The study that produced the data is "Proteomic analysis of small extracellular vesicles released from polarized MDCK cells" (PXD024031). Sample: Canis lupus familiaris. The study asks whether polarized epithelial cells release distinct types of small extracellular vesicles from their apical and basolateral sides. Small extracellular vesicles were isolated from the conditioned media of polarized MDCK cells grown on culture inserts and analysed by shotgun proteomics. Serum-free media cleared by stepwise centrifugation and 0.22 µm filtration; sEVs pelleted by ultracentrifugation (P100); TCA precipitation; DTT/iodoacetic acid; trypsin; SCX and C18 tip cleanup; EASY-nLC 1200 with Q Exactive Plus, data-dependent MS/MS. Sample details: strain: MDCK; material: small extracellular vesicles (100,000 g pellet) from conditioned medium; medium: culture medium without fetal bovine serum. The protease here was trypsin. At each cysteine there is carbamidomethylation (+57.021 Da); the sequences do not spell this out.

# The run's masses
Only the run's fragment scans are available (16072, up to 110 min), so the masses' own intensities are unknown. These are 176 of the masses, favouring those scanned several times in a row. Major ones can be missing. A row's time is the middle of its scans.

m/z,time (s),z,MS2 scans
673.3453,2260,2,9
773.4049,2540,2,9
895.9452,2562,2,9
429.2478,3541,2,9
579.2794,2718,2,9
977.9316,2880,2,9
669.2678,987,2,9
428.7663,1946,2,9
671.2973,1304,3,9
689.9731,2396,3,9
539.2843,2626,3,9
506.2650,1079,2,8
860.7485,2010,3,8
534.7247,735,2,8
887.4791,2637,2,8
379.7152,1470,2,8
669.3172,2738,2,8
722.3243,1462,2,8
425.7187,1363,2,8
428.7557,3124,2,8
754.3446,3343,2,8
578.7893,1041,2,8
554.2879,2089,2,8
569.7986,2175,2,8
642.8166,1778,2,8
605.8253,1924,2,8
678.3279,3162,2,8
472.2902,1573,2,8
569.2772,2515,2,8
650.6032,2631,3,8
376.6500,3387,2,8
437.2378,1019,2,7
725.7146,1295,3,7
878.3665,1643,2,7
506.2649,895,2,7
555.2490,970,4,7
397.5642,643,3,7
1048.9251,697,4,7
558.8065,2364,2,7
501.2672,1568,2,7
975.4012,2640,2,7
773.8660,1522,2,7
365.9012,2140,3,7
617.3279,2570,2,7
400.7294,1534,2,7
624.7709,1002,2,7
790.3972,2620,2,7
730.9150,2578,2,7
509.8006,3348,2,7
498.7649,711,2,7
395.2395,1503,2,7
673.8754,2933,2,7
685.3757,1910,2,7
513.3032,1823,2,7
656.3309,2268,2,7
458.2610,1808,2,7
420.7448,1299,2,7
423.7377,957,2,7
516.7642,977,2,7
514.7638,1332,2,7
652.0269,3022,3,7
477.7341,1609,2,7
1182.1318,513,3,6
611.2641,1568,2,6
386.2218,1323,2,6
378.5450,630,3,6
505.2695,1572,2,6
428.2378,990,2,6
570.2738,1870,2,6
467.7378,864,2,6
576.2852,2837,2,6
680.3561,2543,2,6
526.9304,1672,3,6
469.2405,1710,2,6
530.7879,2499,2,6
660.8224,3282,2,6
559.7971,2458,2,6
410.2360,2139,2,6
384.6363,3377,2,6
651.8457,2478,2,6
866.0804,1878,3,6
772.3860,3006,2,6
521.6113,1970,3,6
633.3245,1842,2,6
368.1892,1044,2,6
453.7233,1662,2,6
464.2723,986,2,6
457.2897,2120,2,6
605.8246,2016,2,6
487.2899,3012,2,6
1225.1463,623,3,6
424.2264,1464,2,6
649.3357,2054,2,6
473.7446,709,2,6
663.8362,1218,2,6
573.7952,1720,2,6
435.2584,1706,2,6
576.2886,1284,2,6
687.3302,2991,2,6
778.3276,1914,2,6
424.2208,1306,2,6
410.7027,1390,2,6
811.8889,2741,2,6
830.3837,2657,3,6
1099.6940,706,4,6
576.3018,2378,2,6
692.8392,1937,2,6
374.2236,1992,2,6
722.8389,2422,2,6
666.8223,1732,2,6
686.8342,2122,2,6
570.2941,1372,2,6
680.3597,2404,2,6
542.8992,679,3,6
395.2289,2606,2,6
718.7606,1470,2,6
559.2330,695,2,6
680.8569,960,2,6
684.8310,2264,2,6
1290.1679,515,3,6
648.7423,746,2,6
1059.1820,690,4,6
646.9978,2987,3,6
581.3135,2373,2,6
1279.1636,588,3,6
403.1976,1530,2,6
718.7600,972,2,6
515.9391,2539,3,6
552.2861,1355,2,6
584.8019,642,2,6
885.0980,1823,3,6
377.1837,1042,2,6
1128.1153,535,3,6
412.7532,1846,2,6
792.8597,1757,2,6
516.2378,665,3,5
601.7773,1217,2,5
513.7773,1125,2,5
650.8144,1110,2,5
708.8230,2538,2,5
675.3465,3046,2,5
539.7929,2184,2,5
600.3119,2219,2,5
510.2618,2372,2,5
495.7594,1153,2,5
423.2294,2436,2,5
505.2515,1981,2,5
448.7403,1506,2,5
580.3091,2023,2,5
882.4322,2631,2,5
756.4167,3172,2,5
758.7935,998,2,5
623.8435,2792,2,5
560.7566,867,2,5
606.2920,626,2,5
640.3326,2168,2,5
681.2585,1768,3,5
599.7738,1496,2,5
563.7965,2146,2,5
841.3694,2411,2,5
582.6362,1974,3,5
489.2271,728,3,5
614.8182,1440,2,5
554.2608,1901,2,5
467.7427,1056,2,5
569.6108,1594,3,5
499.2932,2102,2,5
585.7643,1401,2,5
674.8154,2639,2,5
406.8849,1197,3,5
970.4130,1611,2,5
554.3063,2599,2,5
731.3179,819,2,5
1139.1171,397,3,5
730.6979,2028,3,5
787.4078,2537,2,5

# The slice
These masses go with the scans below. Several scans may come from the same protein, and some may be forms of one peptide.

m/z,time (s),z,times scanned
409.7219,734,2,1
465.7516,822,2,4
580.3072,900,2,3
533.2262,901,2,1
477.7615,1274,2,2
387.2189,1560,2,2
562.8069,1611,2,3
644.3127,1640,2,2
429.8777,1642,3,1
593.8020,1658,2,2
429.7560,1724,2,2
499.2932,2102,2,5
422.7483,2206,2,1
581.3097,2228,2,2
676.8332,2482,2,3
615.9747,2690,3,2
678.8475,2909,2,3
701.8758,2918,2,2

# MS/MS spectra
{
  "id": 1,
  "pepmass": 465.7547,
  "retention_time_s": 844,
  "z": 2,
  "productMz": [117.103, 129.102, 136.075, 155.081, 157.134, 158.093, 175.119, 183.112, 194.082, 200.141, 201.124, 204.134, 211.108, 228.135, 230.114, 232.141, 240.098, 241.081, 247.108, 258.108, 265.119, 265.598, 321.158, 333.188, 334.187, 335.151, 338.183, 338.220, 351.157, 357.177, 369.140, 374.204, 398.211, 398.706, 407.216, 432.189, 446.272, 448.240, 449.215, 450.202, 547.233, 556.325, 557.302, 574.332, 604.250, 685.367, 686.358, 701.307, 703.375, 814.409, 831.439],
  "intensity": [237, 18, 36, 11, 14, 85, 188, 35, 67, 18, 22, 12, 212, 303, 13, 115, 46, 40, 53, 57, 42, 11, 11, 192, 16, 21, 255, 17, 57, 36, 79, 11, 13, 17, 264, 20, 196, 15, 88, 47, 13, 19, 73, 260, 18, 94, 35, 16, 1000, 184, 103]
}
Proposed peptide: VQEQLTGR - near certain, 99%
From: Laminin subunit alpha-5 (LAMA5, A0A8C0Z4K3)
Fragment matches:
158.093	y1-NH3+
175.119	y1+
200.141	a2+
211.108	b2-NH3+
228.135	b2+
230.114	int(QE-CO)
232.141	y2+
240.098	int(QE-H2O)
258.108	int(QE)
333.188	y3+
357.177	b3+
407.216	y7-H2O++
446.272	y4+
556.325	y5-H2O+
557.302	y5-NH3+
574.332	y5+
685.367	y6-H2O+
703.375	y6+
814.409	y7-NH3+
831.439	y7+

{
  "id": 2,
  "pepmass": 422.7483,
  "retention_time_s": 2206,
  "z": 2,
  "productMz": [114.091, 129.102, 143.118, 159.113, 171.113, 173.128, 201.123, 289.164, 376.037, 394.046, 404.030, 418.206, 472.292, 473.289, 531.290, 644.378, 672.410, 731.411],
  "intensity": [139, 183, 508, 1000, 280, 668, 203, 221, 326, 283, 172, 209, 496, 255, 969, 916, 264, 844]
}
Proposed peptide: LSLLENR - near certain, 99%
From: Laminin subunit alpha-5 (LAMA5, A0A8C0Z4K3)
Fragment matches:
173.128	a2+
201.123	b2+
289.164	y2+
418.206	y3+
531.290	y4+
644.378	y5+
731.411	y6+

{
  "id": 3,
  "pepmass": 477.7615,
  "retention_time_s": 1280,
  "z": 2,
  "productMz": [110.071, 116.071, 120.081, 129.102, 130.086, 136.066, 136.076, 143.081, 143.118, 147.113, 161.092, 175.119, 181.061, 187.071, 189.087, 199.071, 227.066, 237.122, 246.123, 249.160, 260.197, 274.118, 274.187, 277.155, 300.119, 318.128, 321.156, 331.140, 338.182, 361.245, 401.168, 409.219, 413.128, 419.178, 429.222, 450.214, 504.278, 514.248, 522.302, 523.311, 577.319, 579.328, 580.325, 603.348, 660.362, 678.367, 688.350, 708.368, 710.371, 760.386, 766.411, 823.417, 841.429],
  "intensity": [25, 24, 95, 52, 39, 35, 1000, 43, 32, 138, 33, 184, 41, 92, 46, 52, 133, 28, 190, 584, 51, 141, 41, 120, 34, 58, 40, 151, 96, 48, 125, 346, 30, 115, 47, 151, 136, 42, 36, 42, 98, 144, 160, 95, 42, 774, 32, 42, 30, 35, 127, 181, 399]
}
Proposed peptide: IYTSETIK - near certain, 99%
From: Unconventional myosin-VI (MYO6, A0A8P0T9C5)
Fragment matches:
129.102	y1-H2O+
130.086	y1-NH3+
136.076	imm. Y
147.113	y1+
161.092	int(TS-CO)
189.087	int(TS)
249.160	a2+
260.197	y2+
277.155	b2+
300.119	int(TSE-H2O)
318.128	int(TSE)
361.245	y3+
419.178	int(TSET)
577.319	y5+
660.362	y6-H2O+
678.367	y6+
823.417	y7-H2O+
841.429	y7+

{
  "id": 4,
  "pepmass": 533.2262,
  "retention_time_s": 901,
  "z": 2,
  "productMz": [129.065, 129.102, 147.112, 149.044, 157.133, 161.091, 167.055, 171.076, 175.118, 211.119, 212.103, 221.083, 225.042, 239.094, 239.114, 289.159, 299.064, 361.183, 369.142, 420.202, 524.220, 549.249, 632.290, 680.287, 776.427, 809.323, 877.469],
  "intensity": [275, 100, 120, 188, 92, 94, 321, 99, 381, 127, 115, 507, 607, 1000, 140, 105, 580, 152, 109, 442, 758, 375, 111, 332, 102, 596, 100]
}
Proposed peptide: QQEMEMNR - near certain, 99%
From: Unconventional myosin-VI (MYO6, A0A8P0T9C5)
Fragment matches:
175.118	y1+
239.114	b2-H2O+
289.159	y2+
369.142	b3-NH3+
420.202	y3+
524.220	parent-H2O++
549.249	y4+
680.287	y5+
809.323	y6+

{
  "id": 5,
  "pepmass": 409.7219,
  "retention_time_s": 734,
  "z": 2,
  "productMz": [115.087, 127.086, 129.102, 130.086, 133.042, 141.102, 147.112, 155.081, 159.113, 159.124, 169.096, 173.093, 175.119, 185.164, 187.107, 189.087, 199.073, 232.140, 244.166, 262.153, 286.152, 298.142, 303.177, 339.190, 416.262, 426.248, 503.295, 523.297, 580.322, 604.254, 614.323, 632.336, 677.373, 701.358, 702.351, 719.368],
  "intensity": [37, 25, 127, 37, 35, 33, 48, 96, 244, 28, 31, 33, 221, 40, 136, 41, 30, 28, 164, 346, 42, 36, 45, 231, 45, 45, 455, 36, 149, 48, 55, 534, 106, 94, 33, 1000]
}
Proposed peptide: VSESLQR - near certain, 99%
From: Collagen alpha-1(XVII) chain (COL17A1, Q9N281)
Fragment matches:
159.113	a2+
169.096	b2-H2O+
175.119	y1+
187.107	b2+
286.152	y2-NH3+
298.142	b3-H2O+
303.177	y2+
416.262	y3+
503.295	y4+
614.323	y5-H2O+
632.336	y5+
701.358	y6-H2O+
719.368	y6+

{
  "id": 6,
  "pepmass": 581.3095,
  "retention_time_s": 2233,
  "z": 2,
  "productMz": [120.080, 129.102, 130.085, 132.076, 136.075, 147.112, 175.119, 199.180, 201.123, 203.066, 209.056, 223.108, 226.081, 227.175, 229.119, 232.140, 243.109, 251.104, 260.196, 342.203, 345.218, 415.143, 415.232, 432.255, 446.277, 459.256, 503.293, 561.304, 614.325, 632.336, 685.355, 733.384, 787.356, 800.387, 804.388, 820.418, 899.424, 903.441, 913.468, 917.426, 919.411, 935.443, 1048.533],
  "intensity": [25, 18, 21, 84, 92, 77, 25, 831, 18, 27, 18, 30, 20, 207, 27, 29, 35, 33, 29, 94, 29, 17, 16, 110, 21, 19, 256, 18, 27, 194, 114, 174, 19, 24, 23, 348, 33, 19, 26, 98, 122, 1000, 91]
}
Proposed peptide: LLDSTEASLGR - near certain, 99%
From: Laminin subunit alpha-5 (LAMA5, A0A8C0Z4K3)
Fragment matches:
175.119	y1+
199.180	a2+
201.123	int(SL)
203.066	int(DS)
227.175	b2+
229.119	int(LD)
232.140	y2+
342.203	b3+
415.232	y4-NH3+
432.255	y4+
503.293	y5+
614.325	y6-H2O+
632.336	y6+
733.384	y7+
820.418	y8+
917.426	y9-H2O+
935.443	y9+
1048.533	y10+

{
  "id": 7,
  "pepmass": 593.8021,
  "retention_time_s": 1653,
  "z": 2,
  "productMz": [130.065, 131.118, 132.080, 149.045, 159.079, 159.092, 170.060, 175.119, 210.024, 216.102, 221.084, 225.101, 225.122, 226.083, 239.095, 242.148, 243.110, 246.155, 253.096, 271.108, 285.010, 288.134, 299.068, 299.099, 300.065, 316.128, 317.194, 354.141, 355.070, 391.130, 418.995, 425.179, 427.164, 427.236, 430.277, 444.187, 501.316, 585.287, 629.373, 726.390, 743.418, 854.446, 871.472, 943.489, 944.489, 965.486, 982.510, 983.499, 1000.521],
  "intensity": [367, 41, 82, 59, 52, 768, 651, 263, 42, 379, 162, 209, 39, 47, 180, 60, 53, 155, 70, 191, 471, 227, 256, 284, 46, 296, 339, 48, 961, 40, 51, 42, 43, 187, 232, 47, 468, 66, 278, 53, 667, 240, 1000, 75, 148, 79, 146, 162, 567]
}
Proposed peptide: WEQNQALAAR - near certain, 99%
From: Laminin subunit alpha-5 (LAMA5, A0A8C0Z4K3)
Fragment matches:
159.092	imm. W
175.119	y1+
243.110	int(QN)
246.155	y2+
288.134	a2+
316.128	b2+
317.194	y3+
427.164	b3-NH3+
430.277	y4+
444.187	b3+
501.316	y5+
585.287	parent-NH3++
629.373	y6+
726.390	y7-NH3+
743.418	y7+
854.446	y8-NH3+
871.472	y8+
982.510	y9-H2O+
983.499	y9-NH3+
1000.521	y9+

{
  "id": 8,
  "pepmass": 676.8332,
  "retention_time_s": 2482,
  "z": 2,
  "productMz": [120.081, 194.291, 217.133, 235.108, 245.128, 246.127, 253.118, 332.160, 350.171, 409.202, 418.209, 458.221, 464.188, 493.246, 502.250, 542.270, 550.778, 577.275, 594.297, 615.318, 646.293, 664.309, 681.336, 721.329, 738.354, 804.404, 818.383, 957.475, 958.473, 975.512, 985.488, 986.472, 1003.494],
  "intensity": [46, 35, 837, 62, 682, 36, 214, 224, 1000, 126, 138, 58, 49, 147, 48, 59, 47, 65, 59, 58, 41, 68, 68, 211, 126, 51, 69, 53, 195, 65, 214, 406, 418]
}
Proposed peptide: QAGSHLSGPPAPFS - near certain, 99%
From: Laminin subunit alpha-5 (LAMA5, A0A8C0Z4K3)
Fragment matches:
120.081	imm. F
217.133	int(PF-CO)
235.108	y2-H2O+
245.128	int(PF)
253.118	y2+
332.160	y3-H2O+
350.171	y3+
409.202	b9-H2O++
418.209	b9++
458.221	b10-NH3++
464.188	b5-NH3+
493.246	b11-H2O++
502.250	b11++
542.270	b12-NH3++
550.778	b12++
577.275	y12++
594.297	b6+
615.318	y6+
664.309	b7-NH3+
681.336	b7+
721.329	b8-NH3+
738.354	b8+
818.383	b9-NH3+
985.488	b11-H2O+
986.472	b11-NH3+
1003.494	b11+

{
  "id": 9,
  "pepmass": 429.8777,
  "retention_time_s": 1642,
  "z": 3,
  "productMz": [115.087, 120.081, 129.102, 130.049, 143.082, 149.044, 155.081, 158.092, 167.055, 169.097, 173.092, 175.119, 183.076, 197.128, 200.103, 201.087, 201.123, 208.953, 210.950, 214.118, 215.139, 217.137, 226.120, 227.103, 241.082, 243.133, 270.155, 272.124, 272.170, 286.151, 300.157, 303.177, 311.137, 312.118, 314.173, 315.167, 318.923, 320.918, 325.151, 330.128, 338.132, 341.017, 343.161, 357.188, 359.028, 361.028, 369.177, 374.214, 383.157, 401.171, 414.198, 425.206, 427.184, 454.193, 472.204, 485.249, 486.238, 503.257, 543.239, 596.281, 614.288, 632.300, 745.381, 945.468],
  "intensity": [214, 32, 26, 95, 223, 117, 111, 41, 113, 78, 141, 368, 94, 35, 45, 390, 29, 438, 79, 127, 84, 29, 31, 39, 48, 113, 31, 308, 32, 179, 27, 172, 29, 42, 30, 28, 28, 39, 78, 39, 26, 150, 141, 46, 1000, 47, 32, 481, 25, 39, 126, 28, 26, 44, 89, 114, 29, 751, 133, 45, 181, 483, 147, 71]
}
Proposed peptide: AAAEAELEEAQR - near certain, 99%
From: Laminin subunit alpha-5 (LAMA5, A0A8C0Z4K3)
Fragment matches:
115.087	a2+
143.082	b2+
158.092	y1-NH3+
173.092	int(AE-CO)
175.119	y1+
183.076	int(AE-H2O)
200.103	int(AQ)
201.087	int(AE)
214.118	b3+
215.139	int(EL-CO)
243.133	int(EL)
272.124	int(AAE)
286.151	y2-NH3+
303.177	y2+
312.118	int(EAE-H2O)
314.173	int(AEL)
315.167	a4+
325.151	b4-H2O+
330.128	int(EAE)
343.161	b4+
357.188	y3-NH3+
374.214	y3+
414.198	b5+
485.249	y4-H2O+
503.257	y4+
543.239	b6+
614.288	y5-H2O+
632.300	y5+
745.381	y6+
945.468	y8+

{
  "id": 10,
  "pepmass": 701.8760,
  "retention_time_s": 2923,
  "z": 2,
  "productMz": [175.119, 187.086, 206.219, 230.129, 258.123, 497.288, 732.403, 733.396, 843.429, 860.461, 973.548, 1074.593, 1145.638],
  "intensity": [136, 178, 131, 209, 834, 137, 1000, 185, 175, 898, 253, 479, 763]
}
Proposed peptide: AWATLQGTGTQLR - near certain, 99%
From: Laminin subunit alpha-5 (LAMA5, A0A8C0Z4K3)
Fragment matches:
175.119	y1+
230.129	a2+
258.123	b2+
732.403	y7+
843.429	y8-NH3+
860.461	y8+
973.548	y9+
1074.593	y10+
1145.638	y11+

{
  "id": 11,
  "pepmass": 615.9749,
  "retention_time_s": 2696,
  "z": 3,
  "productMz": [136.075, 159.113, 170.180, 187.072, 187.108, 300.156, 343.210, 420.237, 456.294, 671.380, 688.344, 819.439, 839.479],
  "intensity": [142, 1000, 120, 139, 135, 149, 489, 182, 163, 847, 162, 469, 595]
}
Proposed peptide: SVTDYAQQNPASQLPAR - very likely, 90%
From: Unconventional myosin-VI (MYO6, A0A8P0T9C5)
Fragment matches:
136.075	imm. Y
159.113	a2+
187.108	b2+
343.210	y3+
420.237	y8++
456.294	y4+
671.380	y6+
839.479	y8+

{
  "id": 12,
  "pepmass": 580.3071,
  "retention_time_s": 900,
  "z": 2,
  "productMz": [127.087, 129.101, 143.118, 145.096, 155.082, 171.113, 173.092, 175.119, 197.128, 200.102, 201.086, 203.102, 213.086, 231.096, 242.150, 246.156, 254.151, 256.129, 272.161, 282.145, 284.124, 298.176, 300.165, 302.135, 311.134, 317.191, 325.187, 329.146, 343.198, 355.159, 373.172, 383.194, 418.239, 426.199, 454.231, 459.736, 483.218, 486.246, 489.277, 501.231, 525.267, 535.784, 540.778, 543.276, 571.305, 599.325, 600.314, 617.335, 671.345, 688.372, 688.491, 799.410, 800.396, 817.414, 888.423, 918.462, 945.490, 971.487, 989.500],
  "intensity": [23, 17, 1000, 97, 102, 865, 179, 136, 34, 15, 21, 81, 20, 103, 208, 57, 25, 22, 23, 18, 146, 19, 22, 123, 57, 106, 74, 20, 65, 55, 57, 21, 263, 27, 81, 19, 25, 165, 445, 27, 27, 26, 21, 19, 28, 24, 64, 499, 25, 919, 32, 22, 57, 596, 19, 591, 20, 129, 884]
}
Proposed peptide: AVATEAQATAAR - near certain, 99%
From: Laminin subunit alpha-5 (LAMA5, A0A8C0Z4K3)
Fragment matches:
143.118	a2+
145.096	int(AT-CO)
155.082	int(AT-H2O)
171.113	b2+
173.092	int(AT)
175.119	y1+
200.102	int(AQ)
201.086	int(EA)
203.102	int(TE-CO)
213.086	int(TE-H2O)
231.096	int(TE)
242.150	b3+
246.156	y2+
254.151	int(VAT-H2O)
272.161	int(VAT)
284.124	int(ATE-H2O)
300.165	y3-NH3+
302.135	int(ATE)
311.134	int(EAQ-H2O)
317.191	y3+
325.187	b4-H2O+
329.146	int(EAQ)
343.198	b4+
373.172	int(ATEA)
418.239	y4+
454.231	b5-H2O+
459.736	y9++
486.246	y10-H2O++
489.277	y5+
525.267	b6-H2O+
535.784	y11-H2O++
543.276	b6+
571.305	parent-H2O++
599.325	y6-H2O+
600.314	y6-NH3+
617.335	y6+
688.372	y7+
799.410	y8-H2O+
817.414	y8+
918.462	y9+
971.487	y10-H2O+
989.500	y10+

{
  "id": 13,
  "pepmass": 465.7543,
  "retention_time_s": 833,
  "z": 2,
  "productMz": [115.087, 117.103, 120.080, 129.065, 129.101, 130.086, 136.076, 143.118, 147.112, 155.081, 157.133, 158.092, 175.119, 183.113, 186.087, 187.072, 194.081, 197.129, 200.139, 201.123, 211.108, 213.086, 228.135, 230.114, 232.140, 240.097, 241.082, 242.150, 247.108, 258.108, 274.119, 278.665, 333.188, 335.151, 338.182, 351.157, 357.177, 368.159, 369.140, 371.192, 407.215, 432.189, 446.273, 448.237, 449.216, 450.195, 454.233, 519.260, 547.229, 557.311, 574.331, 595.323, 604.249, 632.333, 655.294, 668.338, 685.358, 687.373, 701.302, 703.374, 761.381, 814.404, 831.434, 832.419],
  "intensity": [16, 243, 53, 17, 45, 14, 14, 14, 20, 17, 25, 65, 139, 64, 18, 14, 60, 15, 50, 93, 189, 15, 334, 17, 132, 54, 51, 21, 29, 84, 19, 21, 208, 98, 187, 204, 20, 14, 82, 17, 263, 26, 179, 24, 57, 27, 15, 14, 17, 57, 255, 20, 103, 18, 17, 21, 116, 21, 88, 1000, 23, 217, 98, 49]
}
Same precursor as scan 1 and at about the same time. Shared peaks include scan 1's b3+, y1+, y2+, y3+, y4+, y5+, y6+ and y7+.
Proposed peptide: VQEQLTGR - near certain, 99%
From: Laminin subunit alpha-5 (LAMA5, A0A8C0Z4K3)
Fragment matches:
158.092	y1-NH3+
175.119	y1+
200.139	a2+
211.108	b2-NH3+
228.135	b2+
230.114	int(QE-CO)
232.140	y2+
240.097	int(QE-H2O)
242.150	int(QL)
258.108	int(QE)
278.665	y5-H2O++
333.188	y3+
357.177	b3+
371.192	int(EQL)
407.215	y7-H2O++
446.273	y4+
574.331	y5+
685.358	y6-H2O+
703.374	y6+
814.404	y7-NH3+
831.434	y7+

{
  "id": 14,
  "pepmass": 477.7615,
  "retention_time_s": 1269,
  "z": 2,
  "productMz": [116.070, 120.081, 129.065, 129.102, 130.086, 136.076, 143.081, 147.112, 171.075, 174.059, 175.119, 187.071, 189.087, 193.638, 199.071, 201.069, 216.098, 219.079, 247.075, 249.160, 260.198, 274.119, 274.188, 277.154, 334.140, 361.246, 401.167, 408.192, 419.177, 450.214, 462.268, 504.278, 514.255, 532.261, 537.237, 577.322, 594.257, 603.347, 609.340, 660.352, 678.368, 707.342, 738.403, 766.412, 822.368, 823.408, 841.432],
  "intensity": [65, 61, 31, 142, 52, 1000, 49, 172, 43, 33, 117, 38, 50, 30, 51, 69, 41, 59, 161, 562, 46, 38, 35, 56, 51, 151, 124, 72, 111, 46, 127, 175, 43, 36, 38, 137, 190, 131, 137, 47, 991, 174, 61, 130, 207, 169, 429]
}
Same precursor as scan 3 and at about the same time. Shared peaks include scan 3's b2+, y1+, y2+, y3+, y5+, y6+ and y7+.
Proposed peptide: IYTSETIK - near certain, 99%
From: Unconventional myosin-VI (MYO6, A0A8P0T9C5)
Fragment matches:
129.102	y1-H2O+
130.086	y1-NH3+
136.076	imm. Y
147.112	y1+
171.075	int(TS-H2O)
189.087	int(TS)
249.160	a2+
260.198	y2+
277.154	b2+
361.246	y3+
419.177	int(TSET)
577.322	y5+
660.352	y6-H2O+
678.368	y6+
841.432	y7+

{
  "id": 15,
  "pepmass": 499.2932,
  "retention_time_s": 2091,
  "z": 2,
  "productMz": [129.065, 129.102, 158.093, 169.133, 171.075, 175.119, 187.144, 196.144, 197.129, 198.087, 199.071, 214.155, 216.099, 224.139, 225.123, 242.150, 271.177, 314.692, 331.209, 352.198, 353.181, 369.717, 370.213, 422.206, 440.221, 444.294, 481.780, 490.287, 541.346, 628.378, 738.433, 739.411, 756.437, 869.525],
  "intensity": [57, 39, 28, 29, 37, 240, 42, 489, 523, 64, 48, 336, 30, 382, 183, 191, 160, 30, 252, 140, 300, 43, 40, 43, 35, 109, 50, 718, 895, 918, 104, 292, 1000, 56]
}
Proposed peptide: QLQSPLGVR - near certain, 99%
From: Laminin subunit alpha-5 (LAMA5, A0A8C0Z4K3)
Fragment matches:
158.093	y1-NH3+
175.119	y1+
198.087	int(QS-H2O)
214.155	a2+
216.099	int(QS)
224.139	b2-H2O+
225.123	b2-NH3+
242.150	b2+
271.177	y5++
314.692	y6++
331.209	y3+
352.198	b3-H2O+
353.181	b3-NH3+
369.717	y7-H2O++
370.213	b3+
444.294	y4+
490.287	parent-H2O++
541.346	y5+
628.378	y6+
738.433	y7-H2O+
739.411	y7-NH3+
756.437	y7+
869.525	y8+

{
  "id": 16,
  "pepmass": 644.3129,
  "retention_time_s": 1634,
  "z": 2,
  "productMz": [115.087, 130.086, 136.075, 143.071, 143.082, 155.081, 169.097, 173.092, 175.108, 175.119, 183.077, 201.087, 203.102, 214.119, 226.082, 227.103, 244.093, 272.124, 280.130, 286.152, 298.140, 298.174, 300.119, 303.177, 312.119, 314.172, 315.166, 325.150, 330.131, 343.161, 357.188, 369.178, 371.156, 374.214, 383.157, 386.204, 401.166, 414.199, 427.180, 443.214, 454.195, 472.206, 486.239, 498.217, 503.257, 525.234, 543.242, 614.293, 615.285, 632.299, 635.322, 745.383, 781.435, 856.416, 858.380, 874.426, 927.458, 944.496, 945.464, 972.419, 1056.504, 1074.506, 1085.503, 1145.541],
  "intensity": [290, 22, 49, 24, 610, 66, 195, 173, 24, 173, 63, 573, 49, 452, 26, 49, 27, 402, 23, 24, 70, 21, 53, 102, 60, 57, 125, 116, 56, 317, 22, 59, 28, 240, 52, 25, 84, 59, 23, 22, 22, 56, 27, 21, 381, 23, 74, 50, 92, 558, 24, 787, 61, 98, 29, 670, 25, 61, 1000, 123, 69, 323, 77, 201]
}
Same neutral mass as scan 9, in a different charge state and at about the same time. The peaks in common include scan 9's b6+, y1+, y2+, y3+, y4+, y5+, y6+ and y8+.
Proposed peptide: AAAEAELEEAQR - near certain, 99%
From: Laminin subunit alpha-5 (LAMA5, A0A8C0Z4K3)
Fragment matches:
115.087	a2+
143.082	b2+
173.092	int(AE-CO)
175.119	y1+
183.077	int(AE-H2O)
201.087	int(AE)
214.119	b3+
272.124	int(AAE)
286.152	y2-NH3+
303.177	y2+
312.119	int(EAE-H2O)
314.172	int(AEL)
315.166	a4+
325.150	b4-H2O+
330.131	int(EAE)
343.161	b4+
357.188	y3-NH3+
374.214	y3+
386.204	a5+
401.166	int(AEAE)
414.199	b5+
443.214	int(EAEL)
503.257	y4+
525.234	b6-H2O+
543.242	b6+
614.293	y5-H2O+
632.299	y5+
745.383	y6+
856.416	y7-H2O+
874.426	y7+
927.458	y8-H2O+
945.464	y8+
1056.504	y9-H2O+
1074.506	y9+
1145.541	y10+

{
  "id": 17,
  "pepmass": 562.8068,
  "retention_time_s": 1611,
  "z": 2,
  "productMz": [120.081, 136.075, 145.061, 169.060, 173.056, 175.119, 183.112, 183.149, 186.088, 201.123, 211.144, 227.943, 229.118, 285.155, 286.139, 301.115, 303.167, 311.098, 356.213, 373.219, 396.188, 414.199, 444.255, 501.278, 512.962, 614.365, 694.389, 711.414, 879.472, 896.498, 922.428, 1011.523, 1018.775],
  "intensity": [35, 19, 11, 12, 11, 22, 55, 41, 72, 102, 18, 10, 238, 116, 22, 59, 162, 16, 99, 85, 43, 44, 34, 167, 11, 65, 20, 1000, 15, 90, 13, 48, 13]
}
Proposed peptide: LDGQPLGAPTR - near certain, 99%
From: Laminin subunit alpha-5 (LAMA5, A0A8C0Z4K3)
Fragment matches:
145.061	int(DG-CO)
173.056	int(DG)
175.119	y1+
183.149	int(PL-CO)
186.088	int(GQ)
201.123	a2+
211.144	int(PL)
229.118	b2+
286.139	b3+
301.115	int(DGQ)
356.213	y7++
373.219	y3+
396.188	b4-H2O+
414.199	b4+
444.255	y4+
501.278	y5+
614.365	y6+
694.389	y7-NH3+
711.414	y7+
879.472	y9-NH3+
896.498	y9+
1011.523	y10+

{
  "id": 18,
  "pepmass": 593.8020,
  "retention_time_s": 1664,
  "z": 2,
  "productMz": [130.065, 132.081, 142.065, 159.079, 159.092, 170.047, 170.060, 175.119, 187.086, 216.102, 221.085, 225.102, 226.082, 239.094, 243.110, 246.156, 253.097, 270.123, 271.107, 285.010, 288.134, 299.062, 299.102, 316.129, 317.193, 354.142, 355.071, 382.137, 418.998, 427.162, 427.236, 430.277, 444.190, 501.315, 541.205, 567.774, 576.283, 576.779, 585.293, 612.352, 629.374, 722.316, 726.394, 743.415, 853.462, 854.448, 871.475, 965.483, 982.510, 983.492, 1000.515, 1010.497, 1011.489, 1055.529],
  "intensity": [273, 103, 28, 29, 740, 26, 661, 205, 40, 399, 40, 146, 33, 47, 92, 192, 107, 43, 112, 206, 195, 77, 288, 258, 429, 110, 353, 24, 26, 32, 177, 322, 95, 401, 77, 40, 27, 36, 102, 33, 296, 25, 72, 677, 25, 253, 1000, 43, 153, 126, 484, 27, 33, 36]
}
Same precursor as scan 7 and at about the same time. Recurring here: scan 7's y2+, y3+, y4+, y5+, y6+, y7+, y8+ and y9+.
Proposed peptide: WEQNQALAAR - near certain, 99%
From: Laminin subunit alpha-5 (LAMA5, A0A8C0Z4K3)
Fragment matches:
159.092	imm. W
175.119	y1+
243.110	int(QN)
246.156	y2+
288.134	a2+
316.129	b2+
317.193	y3+
427.162	b3-NH3+
430.277	y4+
444.190	b3+
501.315	y5+
541.205	b4-NH3+
585.293	parent-NH3++
612.352	y6-NH3+
629.374	y6+
726.394	y7-NH3+
743.415	y7+
854.448	y8-NH3+
871.475	y8+
982.510	y9-H2O+
983.492	y9-NH3+
1000.515	y9+

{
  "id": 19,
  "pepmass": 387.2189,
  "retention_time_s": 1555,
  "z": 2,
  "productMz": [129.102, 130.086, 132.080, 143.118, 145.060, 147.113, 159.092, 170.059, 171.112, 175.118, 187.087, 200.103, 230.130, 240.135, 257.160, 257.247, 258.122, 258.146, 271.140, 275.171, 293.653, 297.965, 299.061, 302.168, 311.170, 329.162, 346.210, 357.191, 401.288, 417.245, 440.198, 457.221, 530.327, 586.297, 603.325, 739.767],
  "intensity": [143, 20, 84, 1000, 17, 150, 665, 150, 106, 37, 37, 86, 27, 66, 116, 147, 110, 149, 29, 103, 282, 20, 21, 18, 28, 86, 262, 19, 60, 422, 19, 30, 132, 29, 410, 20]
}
Proposed peptide: GLWAAQK - near certain, 99%
From: Laminin subunit alpha-5 (LAMA5, A0A8C0Z4K3)
Fragment matches:
129.102	y1-H2O+
130.086	y1-NH3+
143.118	a2+
147.113	y1+
159.092	imm. W
171.112	b2+
200.103	int(AQ)
230.130	int(WA-CO)
257.160	y2-H2O+
258.122	int(WA)
258.146	y2-NH3+
271.140	int(AAQ)
275.171	y2+
293.653	y5-NH3++
302.168	y5++
329.162	int(WAA)
346.210	y3+
357.191	b3+
417.245	y4+
457.221	int(WAAQ)
586.297	y5-NH3+
603.325	y5+

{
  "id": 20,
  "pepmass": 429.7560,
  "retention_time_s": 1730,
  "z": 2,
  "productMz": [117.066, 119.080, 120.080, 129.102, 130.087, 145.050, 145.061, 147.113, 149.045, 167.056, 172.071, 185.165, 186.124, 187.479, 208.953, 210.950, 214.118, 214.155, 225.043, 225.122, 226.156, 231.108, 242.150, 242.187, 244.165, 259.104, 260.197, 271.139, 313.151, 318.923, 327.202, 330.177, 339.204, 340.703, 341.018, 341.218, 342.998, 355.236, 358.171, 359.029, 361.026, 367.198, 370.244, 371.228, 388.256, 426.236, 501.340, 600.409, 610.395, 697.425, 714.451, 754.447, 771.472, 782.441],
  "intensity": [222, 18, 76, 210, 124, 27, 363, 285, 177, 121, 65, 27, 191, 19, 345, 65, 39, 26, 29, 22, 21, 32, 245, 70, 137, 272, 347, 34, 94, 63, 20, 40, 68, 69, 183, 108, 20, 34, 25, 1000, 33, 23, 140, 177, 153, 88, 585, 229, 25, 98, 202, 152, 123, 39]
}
Proposed peptide: SGNVLQLK - near certain, 99%
From: Laminin subunit alpha-5 (LAMA5, A0A8C0Z4K3)
Fragment matches:
117.066	a2+
129.102	y1-H2O+
130.087	y1-NH3+
145.061	b2+
147.113	y1+
172.071	int(GN)
186.124	int(NV-CO)
214.118	int(NV)
214.155	int(LQ-CO)
231.108	a3+
242.150	int(LQ)
242.187	y2-H2O+
259.104	b3+
260.197	y2+
271.139	int(GNV)
327.202	int(NVL)
330.177	a4+
341.218	int(VLQ)
355.236	int(LQL)
358.171	b4+
370.244	y3-H2O+
371.228	y3-NH3+
388.256	y3+
501.340	y4+
600.409	y5+
697.425	y6-NH3+
714.451	y6+
754.447	y7-NH3+
771.472	y7+

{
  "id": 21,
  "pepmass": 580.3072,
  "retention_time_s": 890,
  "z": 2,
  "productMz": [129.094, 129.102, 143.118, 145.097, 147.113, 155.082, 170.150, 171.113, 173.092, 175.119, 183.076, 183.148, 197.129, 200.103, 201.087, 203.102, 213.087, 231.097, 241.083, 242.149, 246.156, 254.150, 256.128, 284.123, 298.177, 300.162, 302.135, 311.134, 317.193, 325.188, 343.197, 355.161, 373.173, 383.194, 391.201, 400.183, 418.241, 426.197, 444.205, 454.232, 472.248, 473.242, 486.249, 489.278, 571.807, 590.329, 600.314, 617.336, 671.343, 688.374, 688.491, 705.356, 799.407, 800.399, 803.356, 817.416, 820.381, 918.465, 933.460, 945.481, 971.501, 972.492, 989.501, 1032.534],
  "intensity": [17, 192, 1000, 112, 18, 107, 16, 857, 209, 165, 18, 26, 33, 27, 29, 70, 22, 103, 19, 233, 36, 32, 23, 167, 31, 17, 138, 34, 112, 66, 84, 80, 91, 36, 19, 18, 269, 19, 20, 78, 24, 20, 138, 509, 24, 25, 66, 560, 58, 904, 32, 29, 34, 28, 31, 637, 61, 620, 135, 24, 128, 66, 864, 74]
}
Same precursor as scan 12 and at about the same time. Shared peaks include that scan's y3+, y4+, y5+, y6+, y7+, y8+, y9+ and y10+.
Proposed peptide: AVATEAQATAAR - near certain, 99%
From: Laminin subunit alpha-5 (LAMA5, A0A8C0Z4K3)
Fragment matches:
143.118	a2+
145.097	int(AT-CO)
155.082	int(AT-H2O)
171.113	b2+
173.092	int(AT)
175.119	y1+
183.076	int(EA-H2O)
200.103	int(AQ)
201.087	int(EA)
203.102	int(TE-CO)
213.087	int(TE-H2O)
231.097	int(TE)
242.149	b3+
246.156	y2+
284.123	int(ATE-H2O)
302.135	int(ATE)
317.193	y3+
325.188	b4-H2O+
343.197	b4+
373.173	int(ATEA)
400.183	int(EAQA)
418.241	y4+
454.232	b5-H2O+
486.249	y10-H2O++
489.278	y5+
600.314	y6-NH3+
617.336	y6+
671.343	b7+
688.374	y7+
799.407	y8-H2O+
817.416	y8+
918.465	y9+
989.501	y10+

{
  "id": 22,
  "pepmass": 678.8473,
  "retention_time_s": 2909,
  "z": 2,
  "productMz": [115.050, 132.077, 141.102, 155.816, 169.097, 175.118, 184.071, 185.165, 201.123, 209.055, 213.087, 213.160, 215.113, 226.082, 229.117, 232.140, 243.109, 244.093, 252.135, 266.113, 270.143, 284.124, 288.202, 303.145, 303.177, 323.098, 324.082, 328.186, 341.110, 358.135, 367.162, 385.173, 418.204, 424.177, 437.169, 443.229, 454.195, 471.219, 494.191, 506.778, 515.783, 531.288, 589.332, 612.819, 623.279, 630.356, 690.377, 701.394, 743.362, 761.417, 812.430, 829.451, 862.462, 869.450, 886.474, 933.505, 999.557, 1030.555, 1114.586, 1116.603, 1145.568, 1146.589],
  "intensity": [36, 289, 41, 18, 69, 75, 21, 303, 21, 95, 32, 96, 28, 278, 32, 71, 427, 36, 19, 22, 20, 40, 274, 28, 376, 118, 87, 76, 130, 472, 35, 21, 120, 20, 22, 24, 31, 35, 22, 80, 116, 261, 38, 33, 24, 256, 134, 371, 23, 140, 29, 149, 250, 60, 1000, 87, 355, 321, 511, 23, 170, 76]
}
Proposed peptide: NQDLGQAVLDAGR - near certain, 99%
From: Laminin subunit alpha-5 (LAMA5, A0A8C0Z4K3)
Fragment matches:
175.118	y1+
201.123	int(DL-CO)
215.113	a2+
226.082	b2-NH3+
229.117	int(DL)
232.140	y2+
243.109	b2+
244.093	int(QD)
303.177	y3+
341.110	b3-NH3+
358.135	b3+
418.204	y4+
454.195	b4-NH3+
471.219	b4+
531.288	y5+
612.819	y12-H2O++
630.356	y6+
701.394	y7+
812.430	y8-NH3+
829.451	y8+
869.450	y9-NH3+
886.474	y9+
999.557	y10+
1114.586	y11+
Probably mixed in: VIDPATATSVDLR (2+), giving b2+ 213.160, y2+ 288.202, b3+ 328.186, y5+ 589.332, y6+ 690.377, y7+ 761.417, y8+ 862.462, y9+ 933.505, y10+ 1030.555

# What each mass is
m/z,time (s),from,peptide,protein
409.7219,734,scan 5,VSESLQR,COL17A1
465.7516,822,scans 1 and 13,VQEQLTGR,LAMA5
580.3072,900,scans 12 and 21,AVATEAQATAAR,LAMA5
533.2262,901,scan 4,QQEMEMNR,MYO6
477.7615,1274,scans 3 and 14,IYTSETIK,MYO6
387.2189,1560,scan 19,GLWAAQK,LAMA5
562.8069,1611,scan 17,LDGQPLGAPTR,LAMA5
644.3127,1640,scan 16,AAAEAELEEAQR,LAMA5
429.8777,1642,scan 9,AAAEAELEEAQR,LAMA5
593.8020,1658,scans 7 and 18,WEQNQALAAR,LAMA5
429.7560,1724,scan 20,SGNVLQLK,LAMA5
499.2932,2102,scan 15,QLQSPLGVR,LAMA5
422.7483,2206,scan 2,LSLLENR,LAMA5
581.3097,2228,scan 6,LLDSTEASLGR,LAMA5
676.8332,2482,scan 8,QAGSHLSGPPAPFS,LAMA5
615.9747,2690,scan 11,SVTDYAQQNPASQLPAR,MYO6
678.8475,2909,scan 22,NQDLGQAVLDAGR,LAMA5
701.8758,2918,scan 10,AWATLQGTGTQLR,LAMA5

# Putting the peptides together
- Scans 1, 2, 6, 7, 8, 9, 10, 12, 13, 15, 16, 17, 18, 19, 20, 21 and 22: 13 peptides of Laminin subunit alpha-5 (LAMA5, A0A8C0Z4K3). These scans cover residues 2092-2100, 2138-2148, 2210-2221, 2226-2243, 2460-2472, 2508-2519, 2543-2555, 2571-2577, 3189-3195, 3378-3388, 3493-3500 and 3595-3608 of its 3608 residues.
- Scans 3, 4, 11 and 14: 3 peptides of Unconventional myosin-VI (MYO6, A0A8P0T9C5). These scans cover residues 106-113 and 1142-1166 of its 1285 residues.